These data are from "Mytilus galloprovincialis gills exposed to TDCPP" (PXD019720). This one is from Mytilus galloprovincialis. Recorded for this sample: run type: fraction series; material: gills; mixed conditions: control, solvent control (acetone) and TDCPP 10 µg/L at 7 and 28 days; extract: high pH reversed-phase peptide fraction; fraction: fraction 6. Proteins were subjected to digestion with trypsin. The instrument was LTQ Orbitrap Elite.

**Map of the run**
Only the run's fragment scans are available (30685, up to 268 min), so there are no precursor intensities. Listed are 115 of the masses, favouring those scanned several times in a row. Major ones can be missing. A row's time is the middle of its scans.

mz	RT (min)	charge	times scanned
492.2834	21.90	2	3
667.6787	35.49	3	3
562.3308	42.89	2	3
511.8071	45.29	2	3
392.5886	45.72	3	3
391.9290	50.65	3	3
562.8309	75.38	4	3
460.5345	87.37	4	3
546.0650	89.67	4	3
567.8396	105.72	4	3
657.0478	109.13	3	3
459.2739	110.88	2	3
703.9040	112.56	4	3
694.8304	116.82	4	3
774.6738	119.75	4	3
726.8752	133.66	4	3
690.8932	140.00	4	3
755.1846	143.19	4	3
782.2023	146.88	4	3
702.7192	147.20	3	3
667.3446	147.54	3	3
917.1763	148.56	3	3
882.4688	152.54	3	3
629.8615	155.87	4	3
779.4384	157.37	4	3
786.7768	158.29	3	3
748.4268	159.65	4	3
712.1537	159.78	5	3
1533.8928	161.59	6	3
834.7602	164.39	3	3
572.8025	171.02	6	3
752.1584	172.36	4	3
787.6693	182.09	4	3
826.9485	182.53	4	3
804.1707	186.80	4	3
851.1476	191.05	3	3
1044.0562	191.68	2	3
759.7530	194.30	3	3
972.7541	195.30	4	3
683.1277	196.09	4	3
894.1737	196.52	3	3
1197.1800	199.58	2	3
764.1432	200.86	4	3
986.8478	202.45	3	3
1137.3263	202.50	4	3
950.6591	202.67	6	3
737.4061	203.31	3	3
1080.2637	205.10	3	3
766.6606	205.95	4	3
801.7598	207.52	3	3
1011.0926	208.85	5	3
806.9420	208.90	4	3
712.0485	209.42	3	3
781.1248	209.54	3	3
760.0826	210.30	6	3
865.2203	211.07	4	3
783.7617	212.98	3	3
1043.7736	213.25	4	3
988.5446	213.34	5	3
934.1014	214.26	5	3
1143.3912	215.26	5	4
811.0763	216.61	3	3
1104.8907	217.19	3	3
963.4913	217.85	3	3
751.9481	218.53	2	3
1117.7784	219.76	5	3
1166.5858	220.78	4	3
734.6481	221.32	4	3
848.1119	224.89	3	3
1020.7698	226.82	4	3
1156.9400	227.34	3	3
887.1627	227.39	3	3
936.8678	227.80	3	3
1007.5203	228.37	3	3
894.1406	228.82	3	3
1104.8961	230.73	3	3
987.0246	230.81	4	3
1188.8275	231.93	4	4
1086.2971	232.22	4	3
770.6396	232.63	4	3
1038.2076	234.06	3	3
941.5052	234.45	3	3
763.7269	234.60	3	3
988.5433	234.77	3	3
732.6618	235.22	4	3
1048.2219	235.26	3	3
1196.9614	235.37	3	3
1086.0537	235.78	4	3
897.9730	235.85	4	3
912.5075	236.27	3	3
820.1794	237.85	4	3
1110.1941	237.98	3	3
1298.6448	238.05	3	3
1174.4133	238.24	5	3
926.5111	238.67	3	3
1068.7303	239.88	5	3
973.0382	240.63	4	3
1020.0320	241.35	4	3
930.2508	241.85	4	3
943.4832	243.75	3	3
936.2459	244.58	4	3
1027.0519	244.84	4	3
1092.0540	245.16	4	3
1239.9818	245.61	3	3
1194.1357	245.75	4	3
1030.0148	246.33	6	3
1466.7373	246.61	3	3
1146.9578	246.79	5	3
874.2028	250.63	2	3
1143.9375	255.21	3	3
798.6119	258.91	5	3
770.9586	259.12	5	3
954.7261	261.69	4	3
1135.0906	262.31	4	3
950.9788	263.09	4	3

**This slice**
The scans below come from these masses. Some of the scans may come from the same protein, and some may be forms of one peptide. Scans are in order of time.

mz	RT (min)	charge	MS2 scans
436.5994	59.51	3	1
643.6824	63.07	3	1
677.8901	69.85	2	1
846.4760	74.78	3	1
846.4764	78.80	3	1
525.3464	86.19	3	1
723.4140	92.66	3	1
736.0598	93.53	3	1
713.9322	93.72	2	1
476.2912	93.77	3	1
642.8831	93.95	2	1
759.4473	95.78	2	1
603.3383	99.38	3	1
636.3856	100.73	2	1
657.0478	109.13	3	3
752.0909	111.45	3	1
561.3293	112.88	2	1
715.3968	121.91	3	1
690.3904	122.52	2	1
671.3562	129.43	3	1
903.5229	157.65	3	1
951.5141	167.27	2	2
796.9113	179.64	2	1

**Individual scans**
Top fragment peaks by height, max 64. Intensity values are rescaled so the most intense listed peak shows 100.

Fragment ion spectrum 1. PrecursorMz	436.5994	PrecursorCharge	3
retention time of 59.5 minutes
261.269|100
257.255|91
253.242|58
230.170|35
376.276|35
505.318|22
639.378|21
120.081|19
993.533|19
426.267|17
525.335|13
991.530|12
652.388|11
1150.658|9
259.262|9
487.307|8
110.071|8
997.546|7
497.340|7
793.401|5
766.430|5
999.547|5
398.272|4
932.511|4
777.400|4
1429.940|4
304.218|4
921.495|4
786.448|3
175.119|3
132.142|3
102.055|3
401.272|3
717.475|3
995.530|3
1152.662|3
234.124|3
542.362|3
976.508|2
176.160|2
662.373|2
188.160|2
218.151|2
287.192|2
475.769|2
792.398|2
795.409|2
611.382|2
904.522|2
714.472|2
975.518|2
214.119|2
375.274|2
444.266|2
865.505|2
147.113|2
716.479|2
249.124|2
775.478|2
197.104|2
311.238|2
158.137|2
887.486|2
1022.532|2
Best match: (tmt)-GRVNFEK(tmt), 0.99
Protein: glutamine--fructose-6-phosphate transaminase (isomerizing) (MGAL_10B021185, A0A8B6F0E5)
Ion assignments: Imm-E = 102.055, Imm-F = 120.081, intact tag = 230.170, b1 = 287.192, y1 = 376.276, b2-NH3 = 426.267, y2-H2O = 487.307, y2 = 505.318, b3-NH3 = 525.335, b3 = 542.362, b4-NH3 = 639.378, y3 = 652.388, y4 = 766.430, b5-NH3 = 786.448, y5 = 865.505, a6 = 904.522, b6 = 932.511

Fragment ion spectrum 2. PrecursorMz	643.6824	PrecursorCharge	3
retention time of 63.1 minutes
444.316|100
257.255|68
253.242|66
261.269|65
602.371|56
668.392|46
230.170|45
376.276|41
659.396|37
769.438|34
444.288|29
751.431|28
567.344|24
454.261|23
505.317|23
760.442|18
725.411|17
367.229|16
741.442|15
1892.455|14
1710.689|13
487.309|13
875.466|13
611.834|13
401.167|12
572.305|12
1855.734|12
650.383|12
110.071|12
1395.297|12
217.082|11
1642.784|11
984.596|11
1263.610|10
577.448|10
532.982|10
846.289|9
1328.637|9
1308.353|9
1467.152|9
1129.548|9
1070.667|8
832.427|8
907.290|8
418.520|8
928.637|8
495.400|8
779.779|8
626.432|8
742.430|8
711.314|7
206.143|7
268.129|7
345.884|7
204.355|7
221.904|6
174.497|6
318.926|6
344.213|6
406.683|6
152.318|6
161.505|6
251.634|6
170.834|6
Best match: (tmt)-HSLTTPSTDTGPEK(tmt), 0.99
Protein: Uncharacterized protein (MGAL_10B032120, A0A8B6CYA5)
Ion assignments: Imm-H = 110.071, intact tag = 230.170, b1 = 367.229, y1 = 376.276, int(PSTD) = 401.167, b2 = 454.261, y2-H2O = 487.309, y2 = 505.317, b3 = 567.344, y3 = 602.371, b4-H2O = 650.383, y4 = 659.396, b4 = 668.392, a5 = 741.442, y5-H2O = 742.430, b5-H2O = 751.431, y5 = 760.442, b5 = 769.438, y6 = 875.466

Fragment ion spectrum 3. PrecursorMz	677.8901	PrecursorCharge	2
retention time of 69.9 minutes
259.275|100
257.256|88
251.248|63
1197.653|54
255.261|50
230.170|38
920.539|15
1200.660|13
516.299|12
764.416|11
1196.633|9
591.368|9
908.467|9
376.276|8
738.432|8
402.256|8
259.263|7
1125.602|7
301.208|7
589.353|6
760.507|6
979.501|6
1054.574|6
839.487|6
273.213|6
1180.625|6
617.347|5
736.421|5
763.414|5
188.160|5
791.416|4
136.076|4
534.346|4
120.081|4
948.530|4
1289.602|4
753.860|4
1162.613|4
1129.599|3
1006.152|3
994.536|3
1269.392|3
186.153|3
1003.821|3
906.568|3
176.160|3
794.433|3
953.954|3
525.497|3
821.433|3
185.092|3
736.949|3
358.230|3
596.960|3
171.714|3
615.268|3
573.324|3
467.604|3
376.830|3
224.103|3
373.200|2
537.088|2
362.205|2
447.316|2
Best match: (tmt)-ATNTFGSAK(tmt), 0.99
Protein: Ig-like domain-containing protein (MGAL_10B046470, A0A8B6D9M4)
Ion assignments: Imm-F = 120.081, intact tag = 230.170, a1 = 273.213, b1 = 301.208, y1 = 376.276, b2 = 402.256, y2 = 447.316, b3 = 516.299, y3 = 534.346, a4 = 589.353, y4 = 591.368, b4 = 617.347, a5 = 736.421, y5 = 738.432, b5 = 764.416, b6 = 821.433, y6 = 839.487, b7 = 908.467, b8 = 979.501, y8 = 1054.574

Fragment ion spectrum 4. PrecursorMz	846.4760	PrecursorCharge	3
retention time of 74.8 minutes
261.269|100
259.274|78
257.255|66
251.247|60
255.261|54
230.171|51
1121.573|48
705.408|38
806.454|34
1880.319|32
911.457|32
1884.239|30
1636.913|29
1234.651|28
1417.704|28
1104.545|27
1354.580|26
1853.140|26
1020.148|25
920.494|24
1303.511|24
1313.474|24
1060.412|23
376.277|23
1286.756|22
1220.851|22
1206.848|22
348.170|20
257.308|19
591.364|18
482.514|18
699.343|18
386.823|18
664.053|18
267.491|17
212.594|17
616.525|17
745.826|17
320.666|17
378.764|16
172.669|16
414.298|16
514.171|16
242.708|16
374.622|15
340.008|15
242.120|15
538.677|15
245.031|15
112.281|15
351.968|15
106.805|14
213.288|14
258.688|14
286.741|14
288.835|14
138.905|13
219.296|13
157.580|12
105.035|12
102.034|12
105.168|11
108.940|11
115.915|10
Best match: (tmt)-LK(tmt)N(deam)GQTTTINSNTNTNK(tmt), 0.75 or something else, 0.25
Protein: Hemicentin (MGAL_10B039176, A0A8B6HCL2), if the peptide is right
Ion assignments: intact tag = 230.171, y1 = 376.277, y3 = 591.364, y4 = 705.408, y5 = 806.454, y6 = 920.494, y8-NH3 = 1104.545, y8 = 1121.573, y9 = 1234.651

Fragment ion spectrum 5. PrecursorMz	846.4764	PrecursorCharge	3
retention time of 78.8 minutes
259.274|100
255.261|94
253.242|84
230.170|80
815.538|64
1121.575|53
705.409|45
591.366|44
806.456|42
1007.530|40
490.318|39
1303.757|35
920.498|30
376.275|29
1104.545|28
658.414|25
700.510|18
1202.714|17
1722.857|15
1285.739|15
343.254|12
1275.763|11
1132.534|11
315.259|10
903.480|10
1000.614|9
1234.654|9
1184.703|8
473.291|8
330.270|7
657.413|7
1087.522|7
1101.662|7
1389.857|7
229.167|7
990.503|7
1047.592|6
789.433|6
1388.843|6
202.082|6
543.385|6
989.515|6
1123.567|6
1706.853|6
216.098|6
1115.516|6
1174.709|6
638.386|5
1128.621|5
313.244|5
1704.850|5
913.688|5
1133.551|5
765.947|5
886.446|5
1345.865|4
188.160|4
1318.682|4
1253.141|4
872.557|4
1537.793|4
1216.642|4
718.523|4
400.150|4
Best match: (tmt)-LK(tmt)N(deam)GQTTTINSNTNTNK(tmt), 0.99
Protein: Hemicentin (MGAL_10B039176, A0A8B6HCL2)
Ion assignments: int(NS) = 202.082, int(NT) = 216.098, intact tag = 230.170, a1 = 315.259, b1 = 343.254, y1 = 376.275, y2-NH3 = 473.291, y2 = 490.318, y3 = 591.366, b2 = 700.510, y4 = 705.409, b10²⁺ = 765.947, y5-NH3 = 789.433, y5 = 806.456, b3 = 815.538, b4 = 872.557, y6-NH3 = 903.480, y6 = 920.498, y7-H2O = 989.515, y7-NH3 = 990.503, b5 = 1000.614, y7 = 1007.530, b6 = 1101.662, y8-NH3 = 1104.545, y8 = 1121.575, b7-H2O = 1184.703, b7 = 1202.714, y9-H2O = 1216.642, y9 = 1234.654, a8 = 1275.763, b8-H2O = 1285.739, b8 = 1303.757, y10-NH3 = 1318.682, y12 = 1537.793

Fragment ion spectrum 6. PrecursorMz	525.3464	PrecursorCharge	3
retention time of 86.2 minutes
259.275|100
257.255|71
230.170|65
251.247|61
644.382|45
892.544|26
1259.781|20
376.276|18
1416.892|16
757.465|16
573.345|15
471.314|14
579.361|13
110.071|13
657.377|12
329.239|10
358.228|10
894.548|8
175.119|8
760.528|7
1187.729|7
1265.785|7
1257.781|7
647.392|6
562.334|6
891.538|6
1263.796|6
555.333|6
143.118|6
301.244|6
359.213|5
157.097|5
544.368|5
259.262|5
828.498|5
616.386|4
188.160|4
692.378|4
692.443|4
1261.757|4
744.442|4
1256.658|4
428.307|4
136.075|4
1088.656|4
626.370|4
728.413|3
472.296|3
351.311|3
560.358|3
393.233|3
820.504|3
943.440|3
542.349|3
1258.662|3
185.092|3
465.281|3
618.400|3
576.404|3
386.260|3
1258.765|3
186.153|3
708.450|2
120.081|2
Best match: (tmt)-VVNDALK(tmt)K(tmt), 0.90
Protein: Alpha-mannosidase (MGAL_10B028265, A0A8B6FCA2)
Ion assignments: intact tag = 230.170, a1 = 301.244, b1 = 329.239, y1 = 376.276, b2 = 428.307, b3 = 542.349, b4 = 657.377, b5 = 728.413

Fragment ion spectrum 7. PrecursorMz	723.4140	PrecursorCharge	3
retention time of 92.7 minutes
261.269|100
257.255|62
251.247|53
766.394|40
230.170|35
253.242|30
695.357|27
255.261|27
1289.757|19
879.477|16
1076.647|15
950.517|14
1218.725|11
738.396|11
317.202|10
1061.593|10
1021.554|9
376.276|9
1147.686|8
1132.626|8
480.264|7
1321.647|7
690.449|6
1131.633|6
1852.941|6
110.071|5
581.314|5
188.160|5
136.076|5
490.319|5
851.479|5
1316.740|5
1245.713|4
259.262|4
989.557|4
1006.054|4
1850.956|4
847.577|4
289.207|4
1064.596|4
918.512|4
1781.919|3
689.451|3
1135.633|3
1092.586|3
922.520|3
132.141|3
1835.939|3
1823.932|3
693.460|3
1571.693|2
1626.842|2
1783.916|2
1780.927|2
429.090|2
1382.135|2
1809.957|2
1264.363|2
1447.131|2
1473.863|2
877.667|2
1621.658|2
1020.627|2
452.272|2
Best match: (tmt)-SYTNAIAAAGGDK(tmt)NK(tmt), 0.99
Protein: Uncharacterized protein (MGAL_10B002075, A0A8B6DMK9)
Ion assignments: Imm-Y = 136.076, intact tag = 230.170, a1 = 289.207, b1 = 317.202, y1 = 376.276, a2 = 452.272, b2 = 480.264, y2 = 490.319, b3 = 581.314, b4 = 695.357, a5 = 738.396, b5 = 766.394, y3 = 847.577, a6 = 851.479, b6 = 879.477, a7 = 922.520, b7 = 950.517, b8 = 1021.554, a9 = 1064.596, y6 = 1076.647, b9 = 1092.586, y7 = 1147.686, y8 = 1218.725, y9 = 1289.757

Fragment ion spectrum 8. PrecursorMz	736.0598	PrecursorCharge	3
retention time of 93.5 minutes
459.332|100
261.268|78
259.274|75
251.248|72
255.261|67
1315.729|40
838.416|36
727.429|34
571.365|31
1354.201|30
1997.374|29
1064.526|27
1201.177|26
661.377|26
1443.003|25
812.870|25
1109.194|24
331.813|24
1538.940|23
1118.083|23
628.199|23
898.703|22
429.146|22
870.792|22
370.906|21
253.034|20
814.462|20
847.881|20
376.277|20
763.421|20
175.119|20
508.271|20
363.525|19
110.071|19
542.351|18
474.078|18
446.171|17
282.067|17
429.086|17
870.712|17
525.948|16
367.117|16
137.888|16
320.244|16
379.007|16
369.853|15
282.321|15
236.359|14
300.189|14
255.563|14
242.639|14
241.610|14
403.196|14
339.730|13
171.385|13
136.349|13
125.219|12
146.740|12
Best match: (tmt)-VVNGQSTNINMGTGNNK(tmt), 0.90
Protein: Hemicentin (MGAL_10B039176, A0A8B6HCL2)
Ion assignments: y1 = 376.277, b3 = 542.351, y4 = 661.377, b5 = 727.429, b6 = 814.462, y8 = 1064.526

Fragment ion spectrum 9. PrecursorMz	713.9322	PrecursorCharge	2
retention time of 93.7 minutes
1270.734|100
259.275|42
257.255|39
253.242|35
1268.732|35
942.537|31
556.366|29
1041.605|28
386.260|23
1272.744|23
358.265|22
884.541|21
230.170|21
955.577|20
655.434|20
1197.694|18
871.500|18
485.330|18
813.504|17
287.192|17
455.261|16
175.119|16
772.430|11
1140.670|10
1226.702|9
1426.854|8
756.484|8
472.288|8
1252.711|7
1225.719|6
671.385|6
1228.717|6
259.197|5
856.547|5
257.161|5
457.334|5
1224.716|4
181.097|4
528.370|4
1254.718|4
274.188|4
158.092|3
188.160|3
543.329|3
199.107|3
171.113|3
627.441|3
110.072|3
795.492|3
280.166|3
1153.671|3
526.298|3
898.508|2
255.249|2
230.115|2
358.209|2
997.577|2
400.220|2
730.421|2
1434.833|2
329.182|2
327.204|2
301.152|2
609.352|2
Best match: (tmt)-GVVAVTGAAPTVR, 0.99
Protein: Hemicentin (MGAL_10B039176, A0A8B6HCL2)
Ion assignments: y1-NH3 = 158.092, int(VA) = 171.113, y1 = 175.119, int(PT-H2O) = 181.097, int(PT) = 199.107, int(TGA) = 230.115, intact tag = 230.170, y2-NH3 = 257.161, a1 = 259.197, y2 = 274.188, b1 = 287.192, int(TGAA) = 301.152, int(AVTG) = 329.182, y3-NH3 = 358.209, a2 = 358.265, b2 = 386.260, y4-NH3 = 455.261, a3 = 457.334, y4 = 472.288, b3 = 485.330, y5-NH3 = 526.298, a4 = 528.370, y5 = 543.329, b4 = 556.366, a5 = 627.441, b5 = 655.434, y7 = 671.385, b6 = 756.484, y8 = 772.430, b7-H2O = 795.492, b7 = 813.504, a8 = 856.547, y9 = 871.500, b8 = 884.541, y10 = 942.537, b9 = 955.577, y11 = 1041.605, y12 = 1140.670, b11 = 1153.671, precursor = 1426.854

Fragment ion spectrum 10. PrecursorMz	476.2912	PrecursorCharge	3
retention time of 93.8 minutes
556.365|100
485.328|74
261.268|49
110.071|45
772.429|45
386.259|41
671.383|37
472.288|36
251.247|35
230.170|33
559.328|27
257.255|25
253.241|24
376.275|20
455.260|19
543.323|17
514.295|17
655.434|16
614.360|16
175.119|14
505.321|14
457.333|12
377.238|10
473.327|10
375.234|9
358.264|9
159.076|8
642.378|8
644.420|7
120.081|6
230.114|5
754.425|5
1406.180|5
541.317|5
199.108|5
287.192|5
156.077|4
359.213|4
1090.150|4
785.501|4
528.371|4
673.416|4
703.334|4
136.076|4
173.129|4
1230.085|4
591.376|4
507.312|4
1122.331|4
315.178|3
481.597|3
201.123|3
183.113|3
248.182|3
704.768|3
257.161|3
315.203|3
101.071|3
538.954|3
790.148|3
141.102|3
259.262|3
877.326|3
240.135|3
Same neutral mass as scan 9, in a different charge state and at about the same time. The peaks in common include scan 9's b3, b4, b5, y1, y4, y5, y7 and y8.
Best match: (tmt)-GVVAVTGAAPTVR, 0.99
Protein: Hemicentin (MGAL_10B039176, A0A8B6HCL2)
Ion assignments: int(TG) = 159.076, int(VT-CO) = 173.129, y1 = 175.119, int(VT-H2O) = 183.113, int(PT) = 199.108, int(VT) = 201.123, int(TGA) = 230.114, intact tag = 230.170, int(AAP) = 240.135, y2-NH3 = 257.161, b1 = 287.192, a2 = 358.264, y3 = 375.234, b2 = 386.259, y4-NH3 = 455.260, a3 = 457.333, y4 = 472.288, b3 = 485.328, a4 = 528.371, y5 = 543.323, b4 = 556.365, y6 = 614.360, b5 = 655.434, y7 = 671.383, y8-H2O = 754.425, y8 = 772.429

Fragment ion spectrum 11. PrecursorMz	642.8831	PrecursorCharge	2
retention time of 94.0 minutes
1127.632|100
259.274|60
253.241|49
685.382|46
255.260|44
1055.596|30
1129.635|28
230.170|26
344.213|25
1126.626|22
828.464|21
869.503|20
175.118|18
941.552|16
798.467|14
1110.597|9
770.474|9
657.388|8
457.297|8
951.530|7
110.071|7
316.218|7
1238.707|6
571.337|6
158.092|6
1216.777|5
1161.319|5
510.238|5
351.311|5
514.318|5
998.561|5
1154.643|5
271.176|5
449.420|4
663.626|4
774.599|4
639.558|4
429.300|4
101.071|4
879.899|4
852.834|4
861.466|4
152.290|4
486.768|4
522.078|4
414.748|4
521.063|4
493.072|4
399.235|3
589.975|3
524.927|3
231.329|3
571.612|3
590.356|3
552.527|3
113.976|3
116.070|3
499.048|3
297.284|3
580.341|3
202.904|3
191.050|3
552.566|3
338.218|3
Best match: (tmt)-NIGGNIAQIR, 0.99
Protein: Hemicentin (MGAL_10B039176, A0A8B6HCL2)
Ion assignments: Imm-Q = 101.071, y1-NH3 = 158.092, y1 = 175.118, intact tag = 230.170, y2-NH3 = 271.176, a1 = 316.218, b1 = 344.213, y3-NH3 = 399.235, a2 = 429.300, b2 = 457.297, b3 = 514.318, b4 = 571.337, a5 = 657.388, b5 = 685.382, a6 = 770.474, b6 = 798.467, y8 = 828.464, b7 = 869.503, y9 = 941.552

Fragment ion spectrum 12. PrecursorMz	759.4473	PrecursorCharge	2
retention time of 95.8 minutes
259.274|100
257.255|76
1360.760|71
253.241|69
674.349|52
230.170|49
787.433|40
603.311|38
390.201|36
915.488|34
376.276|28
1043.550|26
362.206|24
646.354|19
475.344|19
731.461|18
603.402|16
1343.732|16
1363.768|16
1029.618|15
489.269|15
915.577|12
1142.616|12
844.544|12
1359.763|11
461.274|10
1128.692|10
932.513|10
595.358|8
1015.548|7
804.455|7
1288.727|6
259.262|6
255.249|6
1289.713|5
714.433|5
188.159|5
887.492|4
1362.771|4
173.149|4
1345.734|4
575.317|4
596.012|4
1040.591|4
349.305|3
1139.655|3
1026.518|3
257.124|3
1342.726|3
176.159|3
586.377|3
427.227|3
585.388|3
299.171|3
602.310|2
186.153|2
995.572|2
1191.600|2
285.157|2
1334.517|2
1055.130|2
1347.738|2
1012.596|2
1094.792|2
Best match: (tmt)-C(cam)VNALQQVK(tmt), 0.99
Protein: glutamine--fructose-6-phosphate transaminase (isomerizing) (MGAL_10B021185, A0A8B6F0E5)
Ion assignments: intact tag = 230.170, int(QQ) = 257.124, int(VNA) = 285.157, int(NAL) = 299.171, a1 = 362.206, y1 = 376.276, b1 = 390.201, int(NALQ) = 427.227, a2 = 461.274, y2 = 475.344, b2 = 489.269, a3 = 575.317, y3-H2O = 585.388, y3-NH3 = 586.377, b3 = 603.311, y3 = 603.402, a4 = 646.354, b4 = 674.349, y4-NH3 = 714.433, y4 = 731.461, b5 = 787.433, y5 = 844.544, a6 = 887.492, b6 = 915.488, y6 = 915.577, y7-NH3 = 1012.596, a7 = 1015.548, b7-NH3 = 1026.518, y7 = 1029.618, b7 = 1043.550, y8 = 1128.692, b8 = 1142.616

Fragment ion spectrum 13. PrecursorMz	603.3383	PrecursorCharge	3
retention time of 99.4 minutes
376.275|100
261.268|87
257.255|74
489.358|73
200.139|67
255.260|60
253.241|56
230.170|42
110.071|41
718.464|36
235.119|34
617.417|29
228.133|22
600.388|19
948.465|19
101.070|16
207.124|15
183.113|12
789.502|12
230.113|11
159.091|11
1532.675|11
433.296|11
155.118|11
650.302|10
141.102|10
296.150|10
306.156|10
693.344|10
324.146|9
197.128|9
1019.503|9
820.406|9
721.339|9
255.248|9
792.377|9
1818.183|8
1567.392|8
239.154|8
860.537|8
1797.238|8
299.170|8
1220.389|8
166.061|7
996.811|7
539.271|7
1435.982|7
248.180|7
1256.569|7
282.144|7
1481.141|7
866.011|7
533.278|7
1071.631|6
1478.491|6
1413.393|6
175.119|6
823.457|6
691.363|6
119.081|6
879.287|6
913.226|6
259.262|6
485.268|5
Best match: no confident match

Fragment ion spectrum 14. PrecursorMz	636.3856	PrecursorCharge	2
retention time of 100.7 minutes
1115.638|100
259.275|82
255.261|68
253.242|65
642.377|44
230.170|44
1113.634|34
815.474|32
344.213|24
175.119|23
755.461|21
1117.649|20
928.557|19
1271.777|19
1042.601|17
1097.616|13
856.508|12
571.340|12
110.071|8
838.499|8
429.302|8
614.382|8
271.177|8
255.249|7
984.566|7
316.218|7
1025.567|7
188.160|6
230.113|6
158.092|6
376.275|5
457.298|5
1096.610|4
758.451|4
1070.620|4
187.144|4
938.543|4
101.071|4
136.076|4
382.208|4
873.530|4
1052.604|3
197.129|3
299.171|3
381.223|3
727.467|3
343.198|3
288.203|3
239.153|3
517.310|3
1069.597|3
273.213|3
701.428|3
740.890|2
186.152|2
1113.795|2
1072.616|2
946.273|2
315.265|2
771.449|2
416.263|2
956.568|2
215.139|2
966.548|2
Best match: (tmt)-NIGGAITQIR, 0.99
Protein: Hemicentin (MGAL_10B039176, A0A8B6HCL2)
Ion assignments: Imm-Q = 101.071, y1-NH3 = 158.092, y1 = 175.119, intact tag = 230.170, y2-NH3 = 271.177, y2 = 288.203, int(IGGA) = 299.171, a1 = 316.218, int(ITQ) = 343.198, b1 = 344.213, y3 = 416.263, a2 = 429.302, b2 = 457.298, y4 = 517.310, b4 = 571.340, a5 = 614.382, b5 = 642.377, y6 = 701.428, a6 = 727.467, b6 = 755.461, y7 = 758.451, y8 = 815.474, b7-H2O = 838.499, b7 = 856.508, y9 = 928.557, a8 = 956.568, b8-H2O = 966.548, b8 = 984.566

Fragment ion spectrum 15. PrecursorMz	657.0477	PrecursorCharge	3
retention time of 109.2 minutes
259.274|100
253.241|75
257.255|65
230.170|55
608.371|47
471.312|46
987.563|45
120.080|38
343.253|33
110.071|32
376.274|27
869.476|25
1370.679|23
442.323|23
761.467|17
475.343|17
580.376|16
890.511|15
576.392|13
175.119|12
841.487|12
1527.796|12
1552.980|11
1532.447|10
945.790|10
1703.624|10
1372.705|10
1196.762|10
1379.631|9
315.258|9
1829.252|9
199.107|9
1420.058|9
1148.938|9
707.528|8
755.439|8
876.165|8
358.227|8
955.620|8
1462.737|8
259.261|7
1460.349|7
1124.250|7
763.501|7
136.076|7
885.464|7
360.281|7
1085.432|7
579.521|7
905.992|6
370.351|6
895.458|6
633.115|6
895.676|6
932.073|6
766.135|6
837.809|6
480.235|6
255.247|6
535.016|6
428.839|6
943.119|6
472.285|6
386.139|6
Best match: (tmt)-LQHFNIPEGQTVK(tmt), 0.99
Protein: Ig-like domain-containing protein (MGAL_10B046470, A0A8B6D9M4)
Ion assignments: Imm-H = 110.071, Imm-F = 120.080, intact tag = 230.170, a1 = 315.258, b1 = 343.253, y1 = 376.274, b2 = 471.312, y2 = 475.343, y3 = 576.392, a3 = 580.376, b3 = 608.371, b4 = 755.439, y5 = 761.467, a5 = 841.487, b5 = 869.476, y6 = 890.511, y7 = 987.563

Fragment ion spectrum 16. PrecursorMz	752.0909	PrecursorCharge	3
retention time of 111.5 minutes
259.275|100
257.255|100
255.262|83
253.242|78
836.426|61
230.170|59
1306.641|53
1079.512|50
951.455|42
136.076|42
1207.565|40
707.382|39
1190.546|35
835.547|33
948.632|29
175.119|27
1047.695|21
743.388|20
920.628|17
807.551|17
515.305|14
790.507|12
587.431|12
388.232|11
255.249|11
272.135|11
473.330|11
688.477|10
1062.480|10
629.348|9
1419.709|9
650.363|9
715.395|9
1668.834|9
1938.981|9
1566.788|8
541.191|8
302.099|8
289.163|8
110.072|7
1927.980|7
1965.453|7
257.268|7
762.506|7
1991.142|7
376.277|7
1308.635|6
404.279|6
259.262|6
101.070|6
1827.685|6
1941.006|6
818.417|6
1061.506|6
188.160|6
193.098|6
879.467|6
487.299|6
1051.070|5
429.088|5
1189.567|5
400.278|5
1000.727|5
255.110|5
Best match: (tmt)-K(tmt)TFIVQQDEGYVVNR, 0.99
Protein: Ciliogenesis-associated TTC17-interacting protein (MGAL_10B050850, A0A8B6ELN6)
Ion assignments: Imm-Q = 101.070, Imm-Y = 136.076, y1 = 175.119, intact tag = 230.170, y2-NH3 = 272.135, y2 = 289.163, int(DEG) = 302.099, y3 = 388.232, y4 = 487.299, b1 = 587.431, y5 = 650.363, b2 = 688.477, y6 = 707.382, a3 = 807.551, y7-H2O = 818.417, b3 = 835.547, y7 = 836.426, a4 = 920.628, b4 = 948.632, y8 = 951.455, b5 = 1047.695, y9-H2O = 1061.506, y9-NH3 = 1062.480, y9 = 1079.512, y10-H2O = 1189.567, y10-NH3 = 1190.546, y10 = 1207.565, y11 = 1306.641, y12 = 1419.709, y13 = 1566.788

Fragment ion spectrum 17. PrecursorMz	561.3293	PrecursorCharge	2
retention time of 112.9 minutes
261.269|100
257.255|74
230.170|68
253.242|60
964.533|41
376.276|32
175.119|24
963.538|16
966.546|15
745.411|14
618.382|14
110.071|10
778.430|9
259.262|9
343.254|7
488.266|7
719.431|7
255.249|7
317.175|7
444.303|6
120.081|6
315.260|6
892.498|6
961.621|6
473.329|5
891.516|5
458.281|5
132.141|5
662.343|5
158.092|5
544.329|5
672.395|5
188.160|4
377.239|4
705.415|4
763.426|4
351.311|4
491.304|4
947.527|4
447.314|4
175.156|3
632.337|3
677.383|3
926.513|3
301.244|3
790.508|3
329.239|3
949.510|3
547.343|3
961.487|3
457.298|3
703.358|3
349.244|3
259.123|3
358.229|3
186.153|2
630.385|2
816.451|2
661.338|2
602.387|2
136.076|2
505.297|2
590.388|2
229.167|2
Best match: (tmt)-FIGATLDR, 0.90
Protein: glutamate synthase (ferredoxin) (MGAL_10B086331, A0A8B6E3G0)
Ion assignments: Imm-F = 120.081, y1-NH3 = 158.092, y1 = 175.119, intact tag = 230.170, a1 = 349.244, b1 = 377.239, b3 = 547.343, a4 = 590.388, b4 = 618.382, y6 = 632.337, b5 = 719.431

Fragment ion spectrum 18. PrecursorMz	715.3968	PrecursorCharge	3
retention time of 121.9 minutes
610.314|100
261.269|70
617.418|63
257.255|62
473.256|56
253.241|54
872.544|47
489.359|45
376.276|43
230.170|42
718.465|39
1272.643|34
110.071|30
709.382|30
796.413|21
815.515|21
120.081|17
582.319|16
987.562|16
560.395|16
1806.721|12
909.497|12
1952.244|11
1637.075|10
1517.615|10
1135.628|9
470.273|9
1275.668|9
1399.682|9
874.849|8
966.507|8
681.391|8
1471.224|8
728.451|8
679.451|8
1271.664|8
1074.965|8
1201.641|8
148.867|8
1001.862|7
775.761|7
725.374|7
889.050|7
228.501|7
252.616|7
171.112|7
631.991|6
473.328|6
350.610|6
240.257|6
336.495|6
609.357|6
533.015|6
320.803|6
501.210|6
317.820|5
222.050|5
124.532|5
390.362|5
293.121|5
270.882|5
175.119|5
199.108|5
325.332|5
Best match: (tmt)-NEHVSLTFDGPTGALK(tmt), 0.99
Protein: Alpha-mannosidase (MGAL_10B028265, A0A8B6FCA2)
Ion assignments: Imm-H = 110.071, Imm-F = 120.081, int(PT-CO) = 171.112, int(PT) = 199.108, intact tag = 230.170, y1 = 376.276, b2 = 473.256, y2 = 489.359, y3 = 560.395, a3 = 582.319, b3 = 610.314, y4 = 617.418, a4 = 681.391, b4 = 709.382, y5 = 718.465, b5 = 796.413, y6 = 815.515, y7 = 872.544, b6 = 909.497, y8 = 987.562, b9 = 1272.643

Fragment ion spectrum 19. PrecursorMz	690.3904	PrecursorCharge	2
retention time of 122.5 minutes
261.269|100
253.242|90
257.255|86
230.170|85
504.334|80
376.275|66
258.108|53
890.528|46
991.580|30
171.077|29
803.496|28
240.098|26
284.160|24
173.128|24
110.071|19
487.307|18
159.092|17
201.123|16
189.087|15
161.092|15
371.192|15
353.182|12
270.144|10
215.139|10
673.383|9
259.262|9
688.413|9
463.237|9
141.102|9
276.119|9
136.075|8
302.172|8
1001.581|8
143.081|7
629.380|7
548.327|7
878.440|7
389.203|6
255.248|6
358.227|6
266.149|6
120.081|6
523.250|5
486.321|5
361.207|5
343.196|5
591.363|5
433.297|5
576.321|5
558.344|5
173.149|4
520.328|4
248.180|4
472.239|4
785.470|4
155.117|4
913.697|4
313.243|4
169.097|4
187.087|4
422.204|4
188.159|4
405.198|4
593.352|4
Best match: TSSLTSIWQK(tmt), 0.99
Protein: Uncharacterized protein (MGAL_10B032120, A0A8B6CYA5)
Ion assignments: Imm-W = 159.092, a2 = 161.092, b2-H2O = 171.077, b2 = 189.087, intact tag = 230.170, b3-H2O = 258.108, b3 = 276.119, int(SLT-H2O) = 284.160, int(SLT) = 302.172, a4 = 361.207, b4-H2O = 371.192, y1 = 376.275, b4 = 389.203, b5-H2O = 472.239, y2-H2O = 486.321, y2-NH3 = 487.307, y2 = 504.334, y3-NH3 = 673.383, y4 = 803.496, y5 = 890.528, y6 = 991.580

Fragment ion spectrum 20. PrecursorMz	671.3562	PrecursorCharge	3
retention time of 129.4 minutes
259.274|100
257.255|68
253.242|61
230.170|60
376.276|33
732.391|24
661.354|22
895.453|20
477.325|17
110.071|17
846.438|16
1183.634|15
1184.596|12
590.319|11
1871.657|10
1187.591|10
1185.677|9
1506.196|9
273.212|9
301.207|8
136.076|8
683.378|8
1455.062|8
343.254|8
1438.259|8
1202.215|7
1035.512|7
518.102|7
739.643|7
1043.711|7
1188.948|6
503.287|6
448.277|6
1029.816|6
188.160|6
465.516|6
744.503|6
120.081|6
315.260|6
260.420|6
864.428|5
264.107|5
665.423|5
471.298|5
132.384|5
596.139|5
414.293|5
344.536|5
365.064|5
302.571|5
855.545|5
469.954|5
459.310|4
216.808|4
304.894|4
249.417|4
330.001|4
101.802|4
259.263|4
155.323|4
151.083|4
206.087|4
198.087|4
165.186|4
Best match: (tmt)-IC(cam)SAANTSLDC(cam)LTK(tmt), 0.98
Protein: Uncharacterized protein (MGAL_10B002075, A0A8B6DMK9)
Ion assignments: intact tag = 230.170, a1 = 315.260, b1 = 343.254, y1 = 376.276, y2-H2O = 459.310, y2 = 477.325, b2 = 503.287, b3 = 590.319, b4 = 661.354, b5 = 732.391, b6 = 846.438

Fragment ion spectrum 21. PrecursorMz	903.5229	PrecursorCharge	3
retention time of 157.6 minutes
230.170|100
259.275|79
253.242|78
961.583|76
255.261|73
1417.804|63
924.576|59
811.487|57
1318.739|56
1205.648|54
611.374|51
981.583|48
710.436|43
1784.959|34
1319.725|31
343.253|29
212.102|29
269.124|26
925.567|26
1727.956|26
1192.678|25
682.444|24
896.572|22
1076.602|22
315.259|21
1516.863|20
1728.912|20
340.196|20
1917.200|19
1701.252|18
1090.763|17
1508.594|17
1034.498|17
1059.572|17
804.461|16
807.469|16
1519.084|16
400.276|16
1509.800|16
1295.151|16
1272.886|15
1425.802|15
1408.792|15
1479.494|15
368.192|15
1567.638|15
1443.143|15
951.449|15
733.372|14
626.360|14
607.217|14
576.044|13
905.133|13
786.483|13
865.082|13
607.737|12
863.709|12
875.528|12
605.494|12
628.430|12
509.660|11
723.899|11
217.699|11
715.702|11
Best match: (tmt)-IGPNVTIGPNVVIEDGVC(cam)IK(tmt)R, 0.99
Protein: mannose-1-phosphate guanylyltransferase (MGAL_10B004499, A0A8B6H1F3)
Ion assignments: int(PN) = 212.102, intact tag = 230.170, int(GPN) = 269.124, a1 = 315.259, b1 = 343.253, int(GPNV) = 368.192, b2 = 400.276, b4 = 611.374, y3-NH3 = 628.430, a5 = 682.444, b5 = 710.436, b6 = 811.487, a7 = 896.572, b7 = 924.576, y6 = 961.583, b8 = 981.583, y7-NH3 = 1059.572, y7 = 1076.602, b10 = 1192.678, y8 = 1205.648, y9 = 1318.739, y10 = 1417.804, y11 = 1516.863, y13 = 1727.956, y14 = 1784.959

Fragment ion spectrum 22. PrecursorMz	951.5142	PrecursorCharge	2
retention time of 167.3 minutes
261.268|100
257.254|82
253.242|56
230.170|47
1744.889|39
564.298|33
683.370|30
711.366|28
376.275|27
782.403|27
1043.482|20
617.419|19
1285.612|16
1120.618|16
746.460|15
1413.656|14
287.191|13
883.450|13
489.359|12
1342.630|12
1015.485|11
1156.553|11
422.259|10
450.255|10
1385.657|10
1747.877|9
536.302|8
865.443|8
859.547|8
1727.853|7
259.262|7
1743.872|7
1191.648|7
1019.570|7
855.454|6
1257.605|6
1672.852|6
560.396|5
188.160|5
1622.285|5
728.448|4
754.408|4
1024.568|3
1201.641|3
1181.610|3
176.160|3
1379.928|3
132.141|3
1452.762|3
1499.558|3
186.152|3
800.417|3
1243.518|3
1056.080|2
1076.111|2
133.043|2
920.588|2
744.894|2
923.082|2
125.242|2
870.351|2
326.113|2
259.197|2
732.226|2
Best match: (tmt)-GYNFATC(cam)LEGALK(tmt), 0.99
Protein: glutamine--fructose-6-phosphate transaminase (isomerizing) (MGAL_10B021185, A0A8B6F0E5)
Ion assignments: Imm-C(cam) = 133.043, intact tag = 230.170, a1 = 259.197, b1 = 287.191, y1 = 376.275, a2 = 422.259, b2 = 450.255, y2 = 489.359, a3 = 536.302, y3 = 560.396, b3 = 564.298, y4 = 617.419, a4 = 683.370, b4 = 711.366, y5-H2O = 728.448, y5 = 746.460, a5 = 754.408, b5 = 782.403, a6 = 855.454, y6 = 859.547, b6-H2O = 865.443, b6 = 883.450, a7 = 1015.485, y7 = 1019.570, b7 = 1043.482, y8 = 1120.618, a9 = 1257.605, b9 = 1285.612, b10 = 1342.630, b11 = 1413.656, y11 = 1452.762

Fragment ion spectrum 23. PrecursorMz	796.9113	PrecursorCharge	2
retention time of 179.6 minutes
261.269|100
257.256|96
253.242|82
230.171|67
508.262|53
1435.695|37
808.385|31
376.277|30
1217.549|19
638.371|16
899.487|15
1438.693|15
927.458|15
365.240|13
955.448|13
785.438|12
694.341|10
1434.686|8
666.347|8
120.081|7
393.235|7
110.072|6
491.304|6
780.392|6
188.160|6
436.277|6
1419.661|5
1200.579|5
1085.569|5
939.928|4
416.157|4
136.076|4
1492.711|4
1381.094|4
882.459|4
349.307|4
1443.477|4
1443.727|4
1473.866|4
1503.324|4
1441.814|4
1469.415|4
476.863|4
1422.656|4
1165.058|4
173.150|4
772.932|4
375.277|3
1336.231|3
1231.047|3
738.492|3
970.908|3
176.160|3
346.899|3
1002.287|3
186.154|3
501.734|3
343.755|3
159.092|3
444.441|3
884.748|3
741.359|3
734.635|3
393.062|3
Best match: (tmt)-YDWNFFDK(tmt), 0.99
Protein: SHSP domain-containing protein (MGAL_10B047639, A0A8B6BF70)
Ion assignments: Imm-F = 120.081, Imm-Y = 136.076, Imm-W = 159.092, intact tag = 230.171, a1 = 365.240, y1 = 376.277, b1 = 393.235, int(DWN) = 416.157, y2 = 491.304, b2 = 508.262, y3 = 638.371, a3 = 666.347, b3 = 694.341, a4 = 780.392, y4 = 785.438, b4 = 808.385, y5-NH3 = 882.459, y5 = 899.487, a5 = 927.458, b5 = 955.448, y6 = 1085.569, y7 = 1200.579, b7 = 1217.549

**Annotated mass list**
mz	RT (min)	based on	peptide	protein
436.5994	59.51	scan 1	(tmt)-GRVNFEK(tmt)	glutamine--fructose-6-phosphate transaminase (isomerizing) (A0A8B6F0E5)
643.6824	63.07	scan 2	(tmt)-HSLTTPSTDTGPEK(tmt)	Uncharacterized protein (A0A8B6CYA5)
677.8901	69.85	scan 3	(tmt)-ATNTFGSAK(tmt)	Ig-like domain-containing protein (A0A8B6D9M4)
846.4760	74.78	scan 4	(tmt)-LK(tmt)N(deam)GQTTTINSNTNTNK(tmt) (uncertain)	Hemicentin (A0A8B6HCL2), if the peptide is right
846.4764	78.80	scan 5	(tmt)-LK(tmt)N(deam)GQTTTINSNTNTNK(tmt)	Hemicentin (A0A8B6HCL2)
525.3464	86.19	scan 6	(tmt)-VVNDALK(tmt)K(tmt)	Alpha-mannosidase (A0A8B6FCA2)
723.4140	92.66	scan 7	(tmt)-SYTNAIAAAGGDK(tmt)NK(tmt)	Uncharacterized protein (A0A8B6DMK9)
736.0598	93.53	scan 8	(tmt)-VVNGQSTNINMGTGNNK(tmt)	Hemicentin (A0A8B6HCL2)
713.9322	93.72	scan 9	(tmt)-GVVAVTGAAPTVR	Hemicentin (A0A8B6HCL2)
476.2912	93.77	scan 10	(tmt)-GVVAVTGAAPTVR	Hemicentin (A0A8B6HCL2)
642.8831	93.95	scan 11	(tmt)-NIGGNIAQIR	Hemicentin (A0A8B6HCL2)
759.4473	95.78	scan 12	(tmt)-C(cam)VNALQQVK(tmt)	glutamine--fructose-6-phosphate transaminase (isomerizing) (A0A8B6F0E5)
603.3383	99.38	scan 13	unknown	-
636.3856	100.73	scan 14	(tmt)-NIGGAITQIR	Hemicentin (A0A8B6HCL2)
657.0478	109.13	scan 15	(tmt)-LQHFNIPEGQTVK(tmt)	Ig-like domain-containing protein (A0A8B6D9M4)
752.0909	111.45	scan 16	(tmt)-K(tmt)TFIVQQDEGYVVNR	Ciliogenesis-associated TTC17-interacting protein (A0A8B6ELN6)
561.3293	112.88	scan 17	(tmt)-FIGATLDR	glutamate synthase (ferredoxin) (A0A8B6E3G0)
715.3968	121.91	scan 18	(tmt)-NEHVSLTFDGPTGALK(tmt)	Alpha-mannosidase (A0A8B6FCA2)
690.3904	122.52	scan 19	TSSLTSIWQK(tmt)	Uncharacterized protein (A0A8B6CYA5)
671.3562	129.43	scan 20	(tmt)-IC(cam)SAANTSLDC(cam)LTK(tmt)	Uncharacterized protein (A0A8B6DMK9)
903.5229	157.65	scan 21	(tmt)-IGPNVTIGPNVVIEDGVC(cam)IK(tmt)R	mannose-1-phosphate guanylyltransferase (A0A8B6H1F3)
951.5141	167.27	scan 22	(tmt)-GYNFATC(cam)LEGALK(tmt)	glutamine--fructose-6-phosphate transaminase (isomerizing) (A0A8B6F0E5)
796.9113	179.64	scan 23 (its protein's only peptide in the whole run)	(tmt)-YDWNFFDK(tmt)	SHSP domain-containing protein (A0A8B6BF70) (rests on one peptide)

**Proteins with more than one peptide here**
- Scans 1, 12 and 22: 3 peptides of glutamine--fructose-6-phosphate transaminase (isomerizing) (MGAL_10B021185, A0A8B6F0E5). These scans cover residues 183-189, 387-399 and 443-451 of its 524 residues.
- Scans 2 and 19: 2 peptides of Uncharacterized protein (MGAL_10B032120, A0A8B6CYA5). These scans cover residues 719-732 and 792-801 of its 856 residues.
- Scans 3 and 15: 2 peptides of Ig-like domain-containing protein (MGAL_10B046470, A0A8B6D9M4). These scans cover residues 1000-1012 and 1069-1077 of its 1179 residues.
- Scans 5, 8, 9, 10, 11 and 14: 5 peptides of Hemicentin (MGAL_10B039176, A0A8B6HCL2). These scans cover residues 448-457, 1274-1283, 2478-2494, 2981-2997 and 3542-3554 of its 4279 residues. Scan 4 may belong here too.
- Scans 6 and 18: 2 peptides of Alpha-mannosidase (MGAL_10B028265, A0A8B6FCA2). These scans cover residues 339-346 and 481-496 of its 662 residues.
- Scans 7 and 20: 2 peptides of Uncharacterized protein (MGAL_10B002075, A0A8B6DMK9). These scans cover residues 40-68 of its 122 residues.